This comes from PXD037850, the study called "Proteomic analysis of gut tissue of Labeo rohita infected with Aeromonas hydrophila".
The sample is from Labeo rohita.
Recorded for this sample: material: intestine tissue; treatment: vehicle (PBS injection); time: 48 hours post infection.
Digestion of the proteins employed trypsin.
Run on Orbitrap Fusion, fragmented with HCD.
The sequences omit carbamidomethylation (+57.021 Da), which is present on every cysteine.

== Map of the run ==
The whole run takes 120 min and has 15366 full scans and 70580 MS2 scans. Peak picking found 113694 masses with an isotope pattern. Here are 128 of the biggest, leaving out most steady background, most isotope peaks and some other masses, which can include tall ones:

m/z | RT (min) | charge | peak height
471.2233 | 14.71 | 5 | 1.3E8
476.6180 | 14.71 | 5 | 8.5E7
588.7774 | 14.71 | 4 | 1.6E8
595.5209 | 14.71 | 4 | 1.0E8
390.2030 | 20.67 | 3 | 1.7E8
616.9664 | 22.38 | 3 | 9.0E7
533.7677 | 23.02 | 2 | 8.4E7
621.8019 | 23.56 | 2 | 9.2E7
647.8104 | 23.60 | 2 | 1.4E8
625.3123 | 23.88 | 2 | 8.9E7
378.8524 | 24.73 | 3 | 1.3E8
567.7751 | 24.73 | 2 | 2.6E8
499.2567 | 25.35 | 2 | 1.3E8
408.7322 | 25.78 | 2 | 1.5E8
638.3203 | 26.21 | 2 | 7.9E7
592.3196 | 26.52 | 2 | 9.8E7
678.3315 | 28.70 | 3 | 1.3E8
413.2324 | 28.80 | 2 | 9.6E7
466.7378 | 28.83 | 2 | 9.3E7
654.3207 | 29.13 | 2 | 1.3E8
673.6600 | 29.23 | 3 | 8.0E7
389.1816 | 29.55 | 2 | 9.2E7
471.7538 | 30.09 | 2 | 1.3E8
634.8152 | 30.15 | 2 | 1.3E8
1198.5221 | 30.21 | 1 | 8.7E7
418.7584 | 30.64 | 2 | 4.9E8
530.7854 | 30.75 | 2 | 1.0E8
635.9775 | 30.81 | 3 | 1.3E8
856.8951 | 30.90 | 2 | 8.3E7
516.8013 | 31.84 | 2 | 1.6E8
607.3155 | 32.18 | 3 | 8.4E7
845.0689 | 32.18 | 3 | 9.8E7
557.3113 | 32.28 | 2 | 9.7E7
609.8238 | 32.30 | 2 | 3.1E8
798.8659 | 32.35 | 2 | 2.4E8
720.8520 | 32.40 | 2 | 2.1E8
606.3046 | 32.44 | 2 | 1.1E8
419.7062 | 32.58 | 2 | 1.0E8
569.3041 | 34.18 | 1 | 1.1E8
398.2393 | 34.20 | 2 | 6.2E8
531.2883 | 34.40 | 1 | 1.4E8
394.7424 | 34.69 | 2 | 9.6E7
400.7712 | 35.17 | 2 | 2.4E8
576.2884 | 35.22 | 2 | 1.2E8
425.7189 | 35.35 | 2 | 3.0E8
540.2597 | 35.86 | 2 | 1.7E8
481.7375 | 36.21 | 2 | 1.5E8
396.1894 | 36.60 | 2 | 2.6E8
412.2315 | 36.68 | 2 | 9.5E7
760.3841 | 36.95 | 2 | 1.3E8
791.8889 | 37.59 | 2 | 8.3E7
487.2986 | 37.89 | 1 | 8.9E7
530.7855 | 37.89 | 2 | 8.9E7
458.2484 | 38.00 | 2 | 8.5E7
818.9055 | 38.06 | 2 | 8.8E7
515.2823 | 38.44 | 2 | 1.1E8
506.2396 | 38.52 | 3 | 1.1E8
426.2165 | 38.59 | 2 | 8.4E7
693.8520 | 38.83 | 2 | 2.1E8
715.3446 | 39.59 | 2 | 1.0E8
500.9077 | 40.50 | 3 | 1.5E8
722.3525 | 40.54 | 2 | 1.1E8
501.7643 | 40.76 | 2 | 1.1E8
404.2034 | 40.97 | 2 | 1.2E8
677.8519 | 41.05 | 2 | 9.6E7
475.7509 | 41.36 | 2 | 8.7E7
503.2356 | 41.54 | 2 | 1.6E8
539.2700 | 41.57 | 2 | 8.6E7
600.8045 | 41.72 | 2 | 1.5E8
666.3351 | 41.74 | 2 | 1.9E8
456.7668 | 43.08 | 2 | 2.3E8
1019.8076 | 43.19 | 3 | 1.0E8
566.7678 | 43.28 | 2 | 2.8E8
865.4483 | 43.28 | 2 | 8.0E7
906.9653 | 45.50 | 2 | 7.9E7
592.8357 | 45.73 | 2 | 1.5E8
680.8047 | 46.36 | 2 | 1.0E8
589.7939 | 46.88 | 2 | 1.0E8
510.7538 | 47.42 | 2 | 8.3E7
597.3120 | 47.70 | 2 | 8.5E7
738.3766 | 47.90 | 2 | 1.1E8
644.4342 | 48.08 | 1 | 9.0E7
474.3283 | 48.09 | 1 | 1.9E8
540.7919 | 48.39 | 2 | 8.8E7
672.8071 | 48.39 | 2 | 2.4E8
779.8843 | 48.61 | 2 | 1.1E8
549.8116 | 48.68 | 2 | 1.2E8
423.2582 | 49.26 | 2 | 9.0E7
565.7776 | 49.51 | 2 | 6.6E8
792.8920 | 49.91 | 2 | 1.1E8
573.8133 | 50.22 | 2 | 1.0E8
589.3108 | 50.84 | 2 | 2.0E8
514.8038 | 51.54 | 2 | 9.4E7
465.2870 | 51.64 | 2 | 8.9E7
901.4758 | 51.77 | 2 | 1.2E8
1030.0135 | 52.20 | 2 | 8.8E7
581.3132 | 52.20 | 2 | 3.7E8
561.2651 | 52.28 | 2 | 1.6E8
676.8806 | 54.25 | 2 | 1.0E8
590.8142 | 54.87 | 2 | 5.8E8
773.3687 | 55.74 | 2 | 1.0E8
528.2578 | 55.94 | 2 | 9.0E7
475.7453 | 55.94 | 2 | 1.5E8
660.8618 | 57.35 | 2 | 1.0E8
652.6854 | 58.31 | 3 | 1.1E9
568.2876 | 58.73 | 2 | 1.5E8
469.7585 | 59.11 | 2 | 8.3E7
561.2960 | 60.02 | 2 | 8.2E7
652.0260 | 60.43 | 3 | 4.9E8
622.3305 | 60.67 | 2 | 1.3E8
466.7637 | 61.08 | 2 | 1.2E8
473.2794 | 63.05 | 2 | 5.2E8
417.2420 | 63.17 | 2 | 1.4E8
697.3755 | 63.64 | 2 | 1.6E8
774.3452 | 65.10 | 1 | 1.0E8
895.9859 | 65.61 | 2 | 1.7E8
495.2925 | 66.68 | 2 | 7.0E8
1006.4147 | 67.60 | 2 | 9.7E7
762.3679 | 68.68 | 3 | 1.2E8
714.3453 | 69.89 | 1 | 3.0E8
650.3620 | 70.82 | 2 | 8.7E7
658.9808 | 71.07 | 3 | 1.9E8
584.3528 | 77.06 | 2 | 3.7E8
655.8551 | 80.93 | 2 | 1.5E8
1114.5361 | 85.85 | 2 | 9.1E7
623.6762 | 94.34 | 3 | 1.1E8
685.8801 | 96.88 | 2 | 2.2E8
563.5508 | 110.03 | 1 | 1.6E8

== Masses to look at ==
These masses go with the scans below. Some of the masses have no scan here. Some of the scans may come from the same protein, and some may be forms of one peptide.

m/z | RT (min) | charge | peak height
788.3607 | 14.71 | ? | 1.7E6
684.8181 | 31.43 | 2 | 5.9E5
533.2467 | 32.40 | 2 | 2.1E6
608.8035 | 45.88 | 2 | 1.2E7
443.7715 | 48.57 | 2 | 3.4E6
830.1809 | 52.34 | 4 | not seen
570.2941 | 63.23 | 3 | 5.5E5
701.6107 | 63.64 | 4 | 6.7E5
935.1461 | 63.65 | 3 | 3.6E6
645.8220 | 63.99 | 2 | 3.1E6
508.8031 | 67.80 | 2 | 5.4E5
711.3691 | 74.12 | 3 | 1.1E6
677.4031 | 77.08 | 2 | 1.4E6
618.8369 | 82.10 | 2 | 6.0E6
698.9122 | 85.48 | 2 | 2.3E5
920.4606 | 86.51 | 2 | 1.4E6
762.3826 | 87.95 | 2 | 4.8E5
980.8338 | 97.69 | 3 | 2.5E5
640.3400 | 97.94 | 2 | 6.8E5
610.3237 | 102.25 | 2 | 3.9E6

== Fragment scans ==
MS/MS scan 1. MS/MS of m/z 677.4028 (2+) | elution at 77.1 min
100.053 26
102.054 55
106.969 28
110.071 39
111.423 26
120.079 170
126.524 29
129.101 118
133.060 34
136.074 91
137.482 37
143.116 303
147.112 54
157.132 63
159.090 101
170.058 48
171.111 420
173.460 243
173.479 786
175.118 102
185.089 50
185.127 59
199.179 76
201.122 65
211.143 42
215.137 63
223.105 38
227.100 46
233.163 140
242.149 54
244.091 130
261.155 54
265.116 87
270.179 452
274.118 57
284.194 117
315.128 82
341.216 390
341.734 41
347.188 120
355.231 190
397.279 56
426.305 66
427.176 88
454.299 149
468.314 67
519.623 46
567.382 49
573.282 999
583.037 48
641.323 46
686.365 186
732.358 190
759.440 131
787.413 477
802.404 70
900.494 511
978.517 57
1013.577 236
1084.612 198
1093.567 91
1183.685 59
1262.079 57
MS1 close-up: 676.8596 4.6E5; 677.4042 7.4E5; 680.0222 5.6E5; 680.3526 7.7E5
Explained peaks:
mz,ion
573.28,y5
900.49,y8
787.41,y7
270.18,b3
171.11,b2
341.22,b4
143.12,a2
1013.58,y9
1084.61,y10
686.37,y6
454.30,b5
347.19,y3
129.10,y1-18
284.19,int(VAL)
427.18,int(PEAE)
426.31,a5
215.14,int(LT)
157.13,int(AL-28)
1183.69,y11
185.13,int(AL)
397.28,int(VALL)
102.05,immonium E
147.11,y1
567.38,b6
227.10,int(PE)
211.14,int(IP)
Proposed peptides:
1) AVVALLTIPEAEK (firm)
From: Cullin-associated NEDD8-dissociated protein 1 (H4Q32_021746, A0ABQ8MRK3)

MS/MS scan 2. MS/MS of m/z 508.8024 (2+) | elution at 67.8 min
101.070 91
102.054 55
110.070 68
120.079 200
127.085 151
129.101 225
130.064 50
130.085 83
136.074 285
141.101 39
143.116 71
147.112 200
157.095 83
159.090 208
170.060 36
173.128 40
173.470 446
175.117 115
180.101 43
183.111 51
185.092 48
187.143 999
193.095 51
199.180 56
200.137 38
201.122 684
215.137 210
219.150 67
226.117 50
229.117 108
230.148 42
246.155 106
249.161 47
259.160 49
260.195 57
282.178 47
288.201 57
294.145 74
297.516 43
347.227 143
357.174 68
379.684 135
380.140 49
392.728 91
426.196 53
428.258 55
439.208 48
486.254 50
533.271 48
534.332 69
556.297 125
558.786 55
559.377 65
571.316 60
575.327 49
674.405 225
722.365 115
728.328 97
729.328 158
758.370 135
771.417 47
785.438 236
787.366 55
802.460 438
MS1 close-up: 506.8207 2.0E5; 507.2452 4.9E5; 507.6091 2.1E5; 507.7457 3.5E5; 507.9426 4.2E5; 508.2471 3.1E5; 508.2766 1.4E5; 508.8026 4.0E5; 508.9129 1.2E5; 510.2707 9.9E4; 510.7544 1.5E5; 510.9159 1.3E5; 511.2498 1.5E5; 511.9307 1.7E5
Explained peaks:
mz,ion
187.14,a2
802.46,y7
785.44,y7-17
129.10,y1-18
674.41,y6
215.14,b2
147.11,y1
347.23,y3
392.73,y7-18^2
101.07,immonium Q
130.09,y1-17
357.17,int(LQD)
559.38,y5
260.20,y2
Proposed peptides:
1) TLQDLVSLK (firm)
From: Translocation protein SEC63 homolog (ROHU_027265, A0A498M794)

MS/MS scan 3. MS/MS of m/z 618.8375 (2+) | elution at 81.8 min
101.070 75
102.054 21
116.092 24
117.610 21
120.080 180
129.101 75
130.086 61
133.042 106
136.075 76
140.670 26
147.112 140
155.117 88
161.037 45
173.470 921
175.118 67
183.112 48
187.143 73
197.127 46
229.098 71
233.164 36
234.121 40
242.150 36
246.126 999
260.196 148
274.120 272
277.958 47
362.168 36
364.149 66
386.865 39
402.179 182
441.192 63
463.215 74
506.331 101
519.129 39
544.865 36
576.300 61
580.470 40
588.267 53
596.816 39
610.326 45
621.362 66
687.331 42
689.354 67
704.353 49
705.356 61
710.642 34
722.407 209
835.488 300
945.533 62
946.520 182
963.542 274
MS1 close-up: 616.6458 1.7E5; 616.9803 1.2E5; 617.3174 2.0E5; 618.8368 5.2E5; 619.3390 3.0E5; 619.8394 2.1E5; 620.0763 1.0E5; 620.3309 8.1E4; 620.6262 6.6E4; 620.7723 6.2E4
Explained peaks:
mz,ion
246.13,a2
835.49,y7
963.54,y8
274.12,b2
722.41,y6
402.18,b3
946.52,y8-17
120.08,immonium F
260.20,y2
147.11,y1
133.04,a1
506.33,y4
129.10,y1-18
101.07,immonium Q
463.22,int(TDFV)
621.36,y5
364.15,int(TDF)
945.53,y8-18
130.09,y1-17
610.33,precursor-17^2
362.17,int(DFV)
242.15,int(LQ)
Proposed peptides:
1) CLQLTDFVIK (firm)
From: 60S ribosomal protein L14 (H4Q32_006264, A0ABQ8LQK5)

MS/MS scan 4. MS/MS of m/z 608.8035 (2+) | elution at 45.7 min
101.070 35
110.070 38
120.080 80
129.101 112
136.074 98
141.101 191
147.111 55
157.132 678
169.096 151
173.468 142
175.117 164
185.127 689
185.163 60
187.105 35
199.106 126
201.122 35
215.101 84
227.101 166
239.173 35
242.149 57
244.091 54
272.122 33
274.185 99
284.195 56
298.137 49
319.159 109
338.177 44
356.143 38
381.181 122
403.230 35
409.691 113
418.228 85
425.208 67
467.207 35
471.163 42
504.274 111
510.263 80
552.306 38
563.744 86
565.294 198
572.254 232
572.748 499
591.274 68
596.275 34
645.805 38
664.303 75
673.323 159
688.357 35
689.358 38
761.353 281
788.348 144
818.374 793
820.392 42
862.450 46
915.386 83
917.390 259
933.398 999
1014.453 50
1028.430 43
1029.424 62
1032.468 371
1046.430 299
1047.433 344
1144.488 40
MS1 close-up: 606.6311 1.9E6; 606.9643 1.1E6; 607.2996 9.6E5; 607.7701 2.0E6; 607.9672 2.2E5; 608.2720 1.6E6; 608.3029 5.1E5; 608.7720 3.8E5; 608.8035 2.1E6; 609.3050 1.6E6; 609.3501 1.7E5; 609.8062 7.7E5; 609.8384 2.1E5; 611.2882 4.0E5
Explained peaks:
mz,ion
933.40,y8
818.37,y7
185.13,b2
157.13,a2
1032.47,y9
761.35,y6
175.12,y1
381.18,y6^2
409.69,y7^2
504.27,y4
274.19,y2
215.10,int(VD)
915.39,y8-18
664.30,y5
284.20,b3
1014.45,y9-18
187.11,int(VD-28)
467.21,y8^2
403.23,y3
272.12,int(VDG)
Proposed peptides:
1) ALVDGPCTEVR (firm)
From: 60S ribosomal protein L14 (H4Q32_006264, A0ABQ8LQK5)

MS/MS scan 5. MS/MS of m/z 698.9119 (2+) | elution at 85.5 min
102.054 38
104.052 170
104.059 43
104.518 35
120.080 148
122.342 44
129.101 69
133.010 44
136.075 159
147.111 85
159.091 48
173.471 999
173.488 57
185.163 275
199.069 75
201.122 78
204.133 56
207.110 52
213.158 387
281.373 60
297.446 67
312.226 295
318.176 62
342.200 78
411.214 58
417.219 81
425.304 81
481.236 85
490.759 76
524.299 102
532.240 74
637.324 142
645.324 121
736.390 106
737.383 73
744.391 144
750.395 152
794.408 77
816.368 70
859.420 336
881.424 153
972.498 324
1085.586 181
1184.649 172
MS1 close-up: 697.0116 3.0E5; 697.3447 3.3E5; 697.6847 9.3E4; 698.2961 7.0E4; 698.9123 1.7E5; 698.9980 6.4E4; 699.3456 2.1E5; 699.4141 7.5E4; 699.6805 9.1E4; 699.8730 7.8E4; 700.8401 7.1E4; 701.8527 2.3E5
Explained peaks:
mz,ion
213.16,b2
859.42,y7
972.50,y8
312.23,b3
185.16,a2
1085.59,y9
1184.65,y10
744.39,y6
645.32,y5
425.30,b4
417.22,y3
342.20,int(IID)
532.24,y4
Proposed peptides:
1) LVVIIDVIDQNR (firm)
From: 60S ribosomal protein L14 (H4Q32_006264, A0ABQ8LQK5)

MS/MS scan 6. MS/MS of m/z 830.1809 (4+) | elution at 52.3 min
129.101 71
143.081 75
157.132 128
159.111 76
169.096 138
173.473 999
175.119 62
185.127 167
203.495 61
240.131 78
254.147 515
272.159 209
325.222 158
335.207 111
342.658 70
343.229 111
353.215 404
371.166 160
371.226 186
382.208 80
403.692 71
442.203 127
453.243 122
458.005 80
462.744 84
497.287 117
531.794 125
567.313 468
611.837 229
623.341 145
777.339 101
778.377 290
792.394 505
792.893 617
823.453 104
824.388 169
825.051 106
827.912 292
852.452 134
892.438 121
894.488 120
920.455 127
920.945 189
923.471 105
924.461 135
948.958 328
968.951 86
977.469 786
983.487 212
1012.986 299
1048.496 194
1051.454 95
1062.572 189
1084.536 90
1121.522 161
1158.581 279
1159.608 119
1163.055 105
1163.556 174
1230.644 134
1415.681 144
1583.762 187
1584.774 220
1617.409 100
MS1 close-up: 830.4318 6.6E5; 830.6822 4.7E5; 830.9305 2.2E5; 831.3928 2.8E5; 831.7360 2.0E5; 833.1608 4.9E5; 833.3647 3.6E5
Explained peaks:
mz,ion
977.47,y21^2
792.89,y15^2+i
254.15,b3-18
792.39,y15^2
353.22,b4-18
948.96,y20^2
1012.99,y22^2
827.91,y16^2
1158.58,y10
1584.77,y15+i
272.16,b3
1048.50,y23^2
1062.57,b13-18
1583.76,y15
371.23,b4
1163.56,y26^2+i
185.13,b2
1415.68,y13
169.10,int(PA)
157.13,a2
920.46,y19^2
453.24,int(PAGGAV)
894.49,b11
343.23,a4
1163.06,y26^2
823.45,b10
968.95,y21-17^2
240.13,int(AAP)
143.08,int(AA)
129.10,y1-18
Proposed peptides:
1) LASVPAGGAVAVSAAAAGGGGAAPAGEAPAAEEKKEEK (good)
From: Large ribosomal subunit protein P2 (H4Q32_012454, A0ABQ8MLZ7)

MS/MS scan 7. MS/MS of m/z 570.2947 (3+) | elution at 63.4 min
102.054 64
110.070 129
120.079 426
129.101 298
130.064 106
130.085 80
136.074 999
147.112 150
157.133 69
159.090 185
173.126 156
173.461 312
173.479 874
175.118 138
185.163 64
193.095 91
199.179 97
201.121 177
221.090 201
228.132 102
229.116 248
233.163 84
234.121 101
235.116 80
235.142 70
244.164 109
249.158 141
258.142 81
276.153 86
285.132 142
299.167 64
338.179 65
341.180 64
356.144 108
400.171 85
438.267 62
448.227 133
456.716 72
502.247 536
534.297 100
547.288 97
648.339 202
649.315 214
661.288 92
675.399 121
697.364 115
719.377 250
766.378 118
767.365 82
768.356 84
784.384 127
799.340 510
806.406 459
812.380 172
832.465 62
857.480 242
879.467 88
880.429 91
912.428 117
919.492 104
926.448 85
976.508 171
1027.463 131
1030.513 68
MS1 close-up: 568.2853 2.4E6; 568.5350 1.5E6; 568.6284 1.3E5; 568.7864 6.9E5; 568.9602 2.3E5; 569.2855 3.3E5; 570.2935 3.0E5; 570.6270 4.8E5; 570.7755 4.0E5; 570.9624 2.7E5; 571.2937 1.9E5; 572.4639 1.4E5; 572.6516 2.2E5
Explained peaks:
mz,ion
136.07,immonium Y
502.25,y4
120.08,immonium F
129.10,y1-18
649.32,y5
201.12,b2
812.38,y6
173.13,a2
147.11,y1
110.07,immonium H
784.38,b7
766.38,b7-18
697.36,b6
356.14,int(PEE)
534.30,b5
879.47,b8-18
276.15,y2
258.14,y2-18
130.09,y1-17
338.18,b3
102.05,immonium E
Proposed peptides:
1) VTHPVYSLYFPEEK (good)
From: Translocation protein SEC63 homolog (ROHU_027265, A0A498M794)

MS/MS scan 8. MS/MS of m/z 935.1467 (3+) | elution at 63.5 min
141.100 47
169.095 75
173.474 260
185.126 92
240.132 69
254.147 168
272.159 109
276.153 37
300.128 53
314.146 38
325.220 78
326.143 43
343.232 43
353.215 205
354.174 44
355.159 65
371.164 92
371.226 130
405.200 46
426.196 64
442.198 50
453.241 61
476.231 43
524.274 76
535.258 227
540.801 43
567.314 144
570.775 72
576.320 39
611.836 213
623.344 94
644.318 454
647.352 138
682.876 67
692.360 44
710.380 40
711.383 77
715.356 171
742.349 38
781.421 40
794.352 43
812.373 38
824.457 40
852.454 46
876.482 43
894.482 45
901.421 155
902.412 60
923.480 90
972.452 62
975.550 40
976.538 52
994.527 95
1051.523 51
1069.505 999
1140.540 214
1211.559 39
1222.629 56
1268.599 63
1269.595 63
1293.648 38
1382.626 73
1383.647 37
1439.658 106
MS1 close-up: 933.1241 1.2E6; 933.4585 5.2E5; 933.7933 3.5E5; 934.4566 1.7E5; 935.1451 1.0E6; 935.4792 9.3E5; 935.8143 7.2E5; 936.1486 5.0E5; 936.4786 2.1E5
Compared with scan 6, the neutral mass is about 514.28 Da lighter. Recurring here: scan 6's b2, b3 and b4. Shifted by that mass, divided by the ion's charge: scan 6's y10 to 644.32 (y6 here), y13 to 901.42 (y9 here), y15 to 1069.51 (y11 here), y15^2 to 535.26 (y11^2 here), y16^2 to 570.78 (y12^2 here).
Explained peaks:
mz,ion
1069.51,y11
644.32,y6
535.26,y11^2
1140.54,y12
353.22,b4-18
715.36,y7
254.15,b3-18
901.42,y9
371.23,b4
272.16,b3
1439.66,y17
185.13,b2
169.10,int(PA)
570.78,y12^2
240.13,int(AAP)
355.16,int(PAGE)
426.20,int(PAGEA)
1269.60,y14+i
1268.60,y14
972.45,y10
453.24,int(PAGGAV)
141.10,int(PA-28)
405.20,y3
354.17,int(PAGGA)
476.23,y4
343.23,a4
876.48,b11-18
975.55,b12-18
314.15,y6-17^2
276.15,y2
Proposed peptides:
1) LASVPAGGAVAVSAAAAGGGGAAPAGEAPAAEEK (good)
From: Large ribosomal subunit protein P2 (H4Q32_012454, A0ABQ8MLZ7)

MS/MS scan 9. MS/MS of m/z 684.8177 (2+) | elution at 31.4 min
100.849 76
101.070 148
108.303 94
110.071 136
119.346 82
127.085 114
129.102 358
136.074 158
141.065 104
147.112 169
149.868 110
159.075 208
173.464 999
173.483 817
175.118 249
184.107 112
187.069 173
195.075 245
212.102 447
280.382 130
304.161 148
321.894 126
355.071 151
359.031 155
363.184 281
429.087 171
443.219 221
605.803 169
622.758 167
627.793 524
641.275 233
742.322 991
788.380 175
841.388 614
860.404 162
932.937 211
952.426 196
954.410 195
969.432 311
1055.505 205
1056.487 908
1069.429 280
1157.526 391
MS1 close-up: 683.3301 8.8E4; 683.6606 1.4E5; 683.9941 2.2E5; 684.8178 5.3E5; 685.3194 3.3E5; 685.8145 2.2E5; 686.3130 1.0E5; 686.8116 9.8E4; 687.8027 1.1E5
Explained peaks:
mz,ion
742.32,y6
1056.49,y9
841.39,y7
627.79,y11^2
212.10,b2
1157.53,y10
129.10,y1-18
363.18,y3
195.08,b2-17
641.28,y5
952.43,y8-17
147.11,y1
136.07,immonium Y
101.07,immonium Q
184.11,a2
Proposed peptides:
1) NPTSQVTYDSEK (firm)
From: Protein unc-93 homolog A (H4Q32_015081, A0ABQ8LNH2)

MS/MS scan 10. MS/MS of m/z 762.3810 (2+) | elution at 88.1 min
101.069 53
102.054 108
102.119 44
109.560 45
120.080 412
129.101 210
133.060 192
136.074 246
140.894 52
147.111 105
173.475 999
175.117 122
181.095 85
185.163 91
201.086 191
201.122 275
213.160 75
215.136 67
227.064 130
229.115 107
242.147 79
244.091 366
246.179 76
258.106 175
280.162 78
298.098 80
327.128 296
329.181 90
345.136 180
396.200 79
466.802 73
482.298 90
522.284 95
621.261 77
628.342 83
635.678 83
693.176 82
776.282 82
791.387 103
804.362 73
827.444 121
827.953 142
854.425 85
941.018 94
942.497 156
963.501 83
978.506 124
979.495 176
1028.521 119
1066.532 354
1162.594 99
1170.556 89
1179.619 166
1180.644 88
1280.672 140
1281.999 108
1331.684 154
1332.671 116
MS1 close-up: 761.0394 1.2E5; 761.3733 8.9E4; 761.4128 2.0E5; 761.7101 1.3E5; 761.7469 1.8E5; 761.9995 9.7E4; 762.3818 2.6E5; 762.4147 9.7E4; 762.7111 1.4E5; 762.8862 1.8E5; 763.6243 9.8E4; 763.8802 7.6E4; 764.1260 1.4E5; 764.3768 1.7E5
Explained peaks:
mz,ion
120.08,immonium F
244.09,b2
1066.53,y9
327.13,b3-18
129.10,y1-18
345.14,b3
979.50,y8
1179.62,y10
1280.67,y11
227.06,b2-17
102.05,immonium E
147.11,y1
1162.59,y10-17
522.28,y4
246.18,y2
101.07,immonium Q
Proposed peptides:
1) DQTLSSEIQEFVK (firm)
From: NLR family CARD domain-containing protein 3 (H4Q32_018181, A0ABQ8LEK5)

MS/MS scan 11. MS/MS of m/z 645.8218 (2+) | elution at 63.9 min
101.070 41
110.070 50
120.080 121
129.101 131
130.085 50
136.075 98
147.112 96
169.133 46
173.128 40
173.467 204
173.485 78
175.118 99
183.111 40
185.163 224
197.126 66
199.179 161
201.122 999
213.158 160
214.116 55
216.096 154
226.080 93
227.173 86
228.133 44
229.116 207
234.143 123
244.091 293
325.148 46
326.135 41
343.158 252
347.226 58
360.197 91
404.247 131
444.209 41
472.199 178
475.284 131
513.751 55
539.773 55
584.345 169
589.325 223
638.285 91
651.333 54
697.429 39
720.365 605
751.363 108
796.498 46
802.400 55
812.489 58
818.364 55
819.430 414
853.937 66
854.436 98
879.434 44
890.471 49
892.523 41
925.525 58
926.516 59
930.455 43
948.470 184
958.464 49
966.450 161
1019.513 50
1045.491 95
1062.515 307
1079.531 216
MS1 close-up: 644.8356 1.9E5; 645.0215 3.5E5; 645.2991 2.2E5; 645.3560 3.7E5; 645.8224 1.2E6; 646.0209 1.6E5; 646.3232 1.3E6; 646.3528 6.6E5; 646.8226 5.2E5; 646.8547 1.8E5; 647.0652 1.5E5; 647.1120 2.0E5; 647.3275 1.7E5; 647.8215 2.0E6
Explained peaks:
mz,ion
201.12,a2
720.37,y7
819.43,y8
1062.52,y10
244.09,int(NE)
343.16,b3
589.33,y6
229.12,b2
948.47,y9
472.20,b4
216.10,int(NE-28)
475.28,y5
404.25,y4
129.10,y1-18
234.14,y2
147.11,y1
1045.49,y10-17
226.08,int(NE-18)
347.23,y3
802.40,y8-17
130.09,y1-17
325.15,b3-18
228.13,int(IN)
930.46,y9-18
444.21,a4
326.14,b3-17
Proposed peptides:
1) DINEVMNAGLSK (firm)
From: Large ribosomal subunit protein P2 (H4Q32_012454, A0ABQ8MLZ7)

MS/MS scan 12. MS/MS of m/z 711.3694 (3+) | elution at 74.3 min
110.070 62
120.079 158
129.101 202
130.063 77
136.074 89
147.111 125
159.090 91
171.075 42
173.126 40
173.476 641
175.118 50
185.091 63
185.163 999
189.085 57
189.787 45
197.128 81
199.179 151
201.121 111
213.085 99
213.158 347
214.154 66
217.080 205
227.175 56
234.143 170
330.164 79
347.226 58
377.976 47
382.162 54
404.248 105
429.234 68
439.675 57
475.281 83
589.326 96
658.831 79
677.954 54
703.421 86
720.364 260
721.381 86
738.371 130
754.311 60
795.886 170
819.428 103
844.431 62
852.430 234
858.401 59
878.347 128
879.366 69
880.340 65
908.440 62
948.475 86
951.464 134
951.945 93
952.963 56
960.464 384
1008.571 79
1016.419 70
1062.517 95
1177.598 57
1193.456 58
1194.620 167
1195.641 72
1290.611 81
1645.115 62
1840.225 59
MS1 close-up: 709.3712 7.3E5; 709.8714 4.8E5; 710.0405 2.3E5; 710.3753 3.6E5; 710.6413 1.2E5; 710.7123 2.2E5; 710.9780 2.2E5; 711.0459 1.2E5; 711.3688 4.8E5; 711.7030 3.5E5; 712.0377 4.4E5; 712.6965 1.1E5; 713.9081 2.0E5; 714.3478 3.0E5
Compared with scan 11, this peptide measures about 841.46 Da heavier. Shared peaks include that scan's y3, y4, y5, y6, y7, y8, y9 and y10.
Explained peaks:
mz,ion
185.16,a2
960.46,y18^2
213.16,b2
720.36,y7
852.43,y16^2
217.08,int(SE)
129.10,y1-18
234.14,y2
795.89,y15^2
951.46,y18-18^2
738.37,y14^2
147.11,y1
201.12,int(IS)
404.25,y4
819.43,y8
589.33,y6
1062.52,y10
951.95,y18-17^2
948.48,y9
475.28,y5
1290.61,y12
330.16,int(ISE)
429.23,b4
908.44,y17-17^2
347.23,y3
189.09,int(SE-28)
173.13,int(IS-28)
Proposed peptides:
1) VISELN(+0.98)GKDINEVMNAGLSK (firm)
From: Large ribosomal subunit protein P2 (H4Q32_012454, A0ABQ8MLZ7)

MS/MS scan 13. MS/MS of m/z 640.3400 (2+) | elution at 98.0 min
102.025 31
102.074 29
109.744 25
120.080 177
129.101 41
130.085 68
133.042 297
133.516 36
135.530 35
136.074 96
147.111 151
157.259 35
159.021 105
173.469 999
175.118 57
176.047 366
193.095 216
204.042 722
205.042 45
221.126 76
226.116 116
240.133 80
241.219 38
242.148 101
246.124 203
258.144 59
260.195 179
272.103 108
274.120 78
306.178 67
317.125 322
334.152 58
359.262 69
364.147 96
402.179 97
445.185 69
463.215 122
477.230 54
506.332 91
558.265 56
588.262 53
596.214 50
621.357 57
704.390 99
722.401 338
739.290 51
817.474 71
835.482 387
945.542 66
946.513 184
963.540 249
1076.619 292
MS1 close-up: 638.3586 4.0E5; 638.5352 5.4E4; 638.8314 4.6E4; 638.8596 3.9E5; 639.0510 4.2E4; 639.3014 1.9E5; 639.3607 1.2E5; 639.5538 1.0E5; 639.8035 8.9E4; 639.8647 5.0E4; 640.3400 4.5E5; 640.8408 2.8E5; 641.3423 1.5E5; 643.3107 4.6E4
Against scan 3, the neutral mass is about 43.01 Da heavier. The peaks in common include that scan's y1, y2, y4, y5, y6, y7 and y8. Moved by the same mass: scan 3's b2 to 317.13, b3 to 445.19.
Explained peaks:
mz,ion
204.04,b1
835.48,y7
176.05,a1
722.40,y6
317.13,b2
133.04,immonium C(cam)
1076.62,y9
963.54,y8
946.51,y8-17
260.20,y2
120.08,immonium F
147.11,y1
463.22,int(TDFV)
242.15,int(LQ)
704.39,y6-18
364.15,int(TDF)
506.33,y4
817.47,y7-18
359.26,y3
445.19,b3
130.09,y1-17
945.54,y8-18
621.36,y5
558.27,b4
477.23,int(LTDF)
129.10,y1-18
Proposed peptides:
1) (+43.01)-CLQLTDFVIK (good)
From: 60S ribosomal protein L14 (H4Q32_006264, A0ABQ8LQK5)

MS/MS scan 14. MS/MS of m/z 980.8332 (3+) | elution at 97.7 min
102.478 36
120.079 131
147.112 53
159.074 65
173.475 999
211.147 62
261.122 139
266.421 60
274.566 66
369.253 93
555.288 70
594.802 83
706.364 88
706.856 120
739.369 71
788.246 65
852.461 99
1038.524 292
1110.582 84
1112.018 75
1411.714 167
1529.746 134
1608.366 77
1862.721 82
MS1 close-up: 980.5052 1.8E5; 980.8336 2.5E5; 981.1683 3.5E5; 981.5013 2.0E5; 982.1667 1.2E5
Explained peaks:
mz,ion
1038.52,y9
1411.71,y12
1529.75,b14
120.08,immonium F
852.46,y7
369.25,b3
706.36,y12^2
739.37,y6
555.29,b10^2
147.11,y1
Proposed peptides:
1) VIRPLDQTDAFDASPYIADLFACTIK (tentative)
From: Cullin-associated NEDD8-dissociated protein 1 (H4Q32_021746, A0ABQ8MRK3), if the peptide is right

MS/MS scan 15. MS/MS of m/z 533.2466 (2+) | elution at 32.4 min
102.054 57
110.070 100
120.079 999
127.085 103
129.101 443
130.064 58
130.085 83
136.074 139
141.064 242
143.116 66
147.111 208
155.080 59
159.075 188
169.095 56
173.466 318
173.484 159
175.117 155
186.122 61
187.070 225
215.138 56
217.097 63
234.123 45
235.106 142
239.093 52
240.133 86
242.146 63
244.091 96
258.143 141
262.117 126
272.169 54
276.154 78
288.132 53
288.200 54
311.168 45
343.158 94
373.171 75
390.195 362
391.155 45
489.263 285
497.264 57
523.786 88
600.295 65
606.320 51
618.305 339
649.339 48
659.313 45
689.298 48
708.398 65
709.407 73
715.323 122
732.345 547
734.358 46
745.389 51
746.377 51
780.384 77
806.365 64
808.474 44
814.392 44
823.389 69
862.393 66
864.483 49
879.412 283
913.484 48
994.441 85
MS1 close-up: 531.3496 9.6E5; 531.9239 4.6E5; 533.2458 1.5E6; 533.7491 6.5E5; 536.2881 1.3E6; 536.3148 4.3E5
Explained peaks:
mz,ion
120.08,immonium F
732.35,y6
129.10,y1-18
390.20,y3
618.31,y5
489.26,y4
879.41,y7
187.07,b2
147.11,y1
159.08,a2
258.14,y2-18
262.12,int(FN)
715.32,y6-17
244.09,int(NE)
343.16,int(NEV)
994.44,y8
130.09,y1-17
276.15,y2
373.17,y3-17
862.39,y7-17
600.30,y5-18
102.05,immonium E
234.12,int(FN-28)
Proposed peptides:
1) ADFNEVNEK (firm)
From: Protein unc-93 homolog A (H4Q32_015081, A0ABQ8LNH2)

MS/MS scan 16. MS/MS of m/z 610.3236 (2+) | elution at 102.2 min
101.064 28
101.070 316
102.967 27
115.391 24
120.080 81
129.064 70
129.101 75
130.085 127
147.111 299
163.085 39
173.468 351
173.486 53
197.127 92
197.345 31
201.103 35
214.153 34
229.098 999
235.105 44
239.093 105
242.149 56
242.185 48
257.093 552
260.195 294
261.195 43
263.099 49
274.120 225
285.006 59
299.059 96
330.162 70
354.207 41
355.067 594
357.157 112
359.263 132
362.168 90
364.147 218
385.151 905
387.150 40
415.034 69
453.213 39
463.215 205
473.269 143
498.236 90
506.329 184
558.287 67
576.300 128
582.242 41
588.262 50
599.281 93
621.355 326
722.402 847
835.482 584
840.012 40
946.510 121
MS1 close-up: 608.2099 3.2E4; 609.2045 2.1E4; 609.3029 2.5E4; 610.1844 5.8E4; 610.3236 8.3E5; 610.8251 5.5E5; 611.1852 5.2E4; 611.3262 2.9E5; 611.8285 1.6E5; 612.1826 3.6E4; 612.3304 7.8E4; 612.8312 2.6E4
Compared with scan 3, this peptide measures about 17.03 Da lighter. Shared peaks include that scan's b2, y1, y2, y4, y5, y6 and y7. Shifted by that mass: that scan's b3 to 385.15, y8 to 946.51.
Explained peaks:
mz,ion
385.15,b3
722.40,y6
835.48,y7
621.36,y5
147.11,y1
260.20,y2
274.12,b2
364.15,int(TDF)
463.22,int(TDFV)
506.33,y4
359.26,y3
130.09,y1-17
946.51,y8
357.16,a3
599.28,b5
362.17,int(DFV)
498.24,b4
120.08,immonium F
129.10,y1-18
330.16,int(LTD)
263.10,int(DF)
242.19,y2-18
235.11,int(DF-28)
Proposed peptides:
1) CLQ(-17.03)LTDFVIK (fair)
From: 60S ribosomal protein L14 (H4Q32_006264, A0ABQ8LQK5), if the peptide is right

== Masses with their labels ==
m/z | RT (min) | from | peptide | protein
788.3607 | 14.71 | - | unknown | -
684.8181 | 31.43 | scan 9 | NPTSQVTYDSEK | Protein unc-93 homolog A (A0ABQ8LNH2)
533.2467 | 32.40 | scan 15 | ADFNEVNEK | Protein unc-93 homolog A (A0ABQ8LNH2)
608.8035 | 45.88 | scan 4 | ALVDGPCTEVR | 60S ribosomal protein L14 (A0ABQ8LQK5)
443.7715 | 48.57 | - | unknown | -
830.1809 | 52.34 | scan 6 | LASVPAGGAVAVSAAAAGGGGAAPAGEAPAAEEKKEEK | Large ribosomal subunit protein P2 (A0ABQ8MLZ7)
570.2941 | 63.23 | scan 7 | VTHPVYSLYFPEEK | Translocation protein SEC63 homolog (A0A498M794)
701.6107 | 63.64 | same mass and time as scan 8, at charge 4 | LASVPAGGAVAVSAAAAGGGGAAPAGEAPAAEEK | Large ribosomal subunit protein P2 (A0ABQ8MLZ7)
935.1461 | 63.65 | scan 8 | LASVPAGGAVAVSAAAAGGGGAAPAGEAPAAEEK | Large ribosomal subunit protein P2 (A0ABQ8MLZ7)
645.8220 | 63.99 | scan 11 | DINEVMNAGLSK | Large ribosomal subunit protein P2 (A0ABQ8MLZ7)
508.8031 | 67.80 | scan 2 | TLQDLVSLK | Translocation protein SEC63 homolog (A0A498M794)
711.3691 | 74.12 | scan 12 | VISELN(+0.98)GKDINEVMNAGLSK | Large ribosomal subunit protein P2 (A0ABQ8MLZ7)
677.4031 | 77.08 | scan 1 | AVVALLTIPEAEK | Cullin-associated NEDD8-dissociated protein 1 (A0ABQ8MRK3)
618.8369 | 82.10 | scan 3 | CLQLTDFVIK | 60S ribosomal protein L14 (A0ABQ8LQK5)
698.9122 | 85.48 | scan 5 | LVVIIDVIDQNR | 60S ribosomal protein L14 (A0ABQ8LQK5)
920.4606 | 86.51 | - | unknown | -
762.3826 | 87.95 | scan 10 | DQTLSSEIQEFVK | NLR family CARD domain-containing protein 3 (A0ABQ8LEK5)
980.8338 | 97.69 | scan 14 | VIRPLDQTDAFDASPYIADLFACTIK (uncertain) | Cullin-associated NEDD8-dissociated protein 1 (A0ABQ8MRK3), if the peptide is right
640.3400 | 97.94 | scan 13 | (+43.01)-CLQLTDFVIK | 60S ribosomal protein L14 (A0ABQ8LQK5)
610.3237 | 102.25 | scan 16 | CLQ(-17.03)LTDFVIK (uncertain) | 60S ribosomal protein L14 (A0ABQ8LQK5), if the peptide is right

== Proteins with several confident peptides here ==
- Scans 2 and 7: 2 peptides of Translocation protein SEC63 homolog (ROHU_027265, A0A498M794). These scans cover residues 405-413 and 629-642 of its 753 residues.
- Scans 3, 4, 5 and 13: 3 peptides of 60S ribosomal protein L14 (H4Q32_006264, A0ABQ8LQK5). These scans cover residues 50-72 and 80-89 of its 167 residues. Scan 16 may belong here too.
- Scans 6, 8, 11 and 12: 4 peptides of Large ribosomal subunit protein P2 (H4Q32_012454, A0ABQ8MLZ7). These scans cover residues 81-138 of its 155 residues.
- Scans 9 and 15: 2 peptides of Protein unc-93 homolog A (H4Q32_015081, A0ABQ8LNH2). These scans cover residues 417-428 and 432-440 of its 453 residues.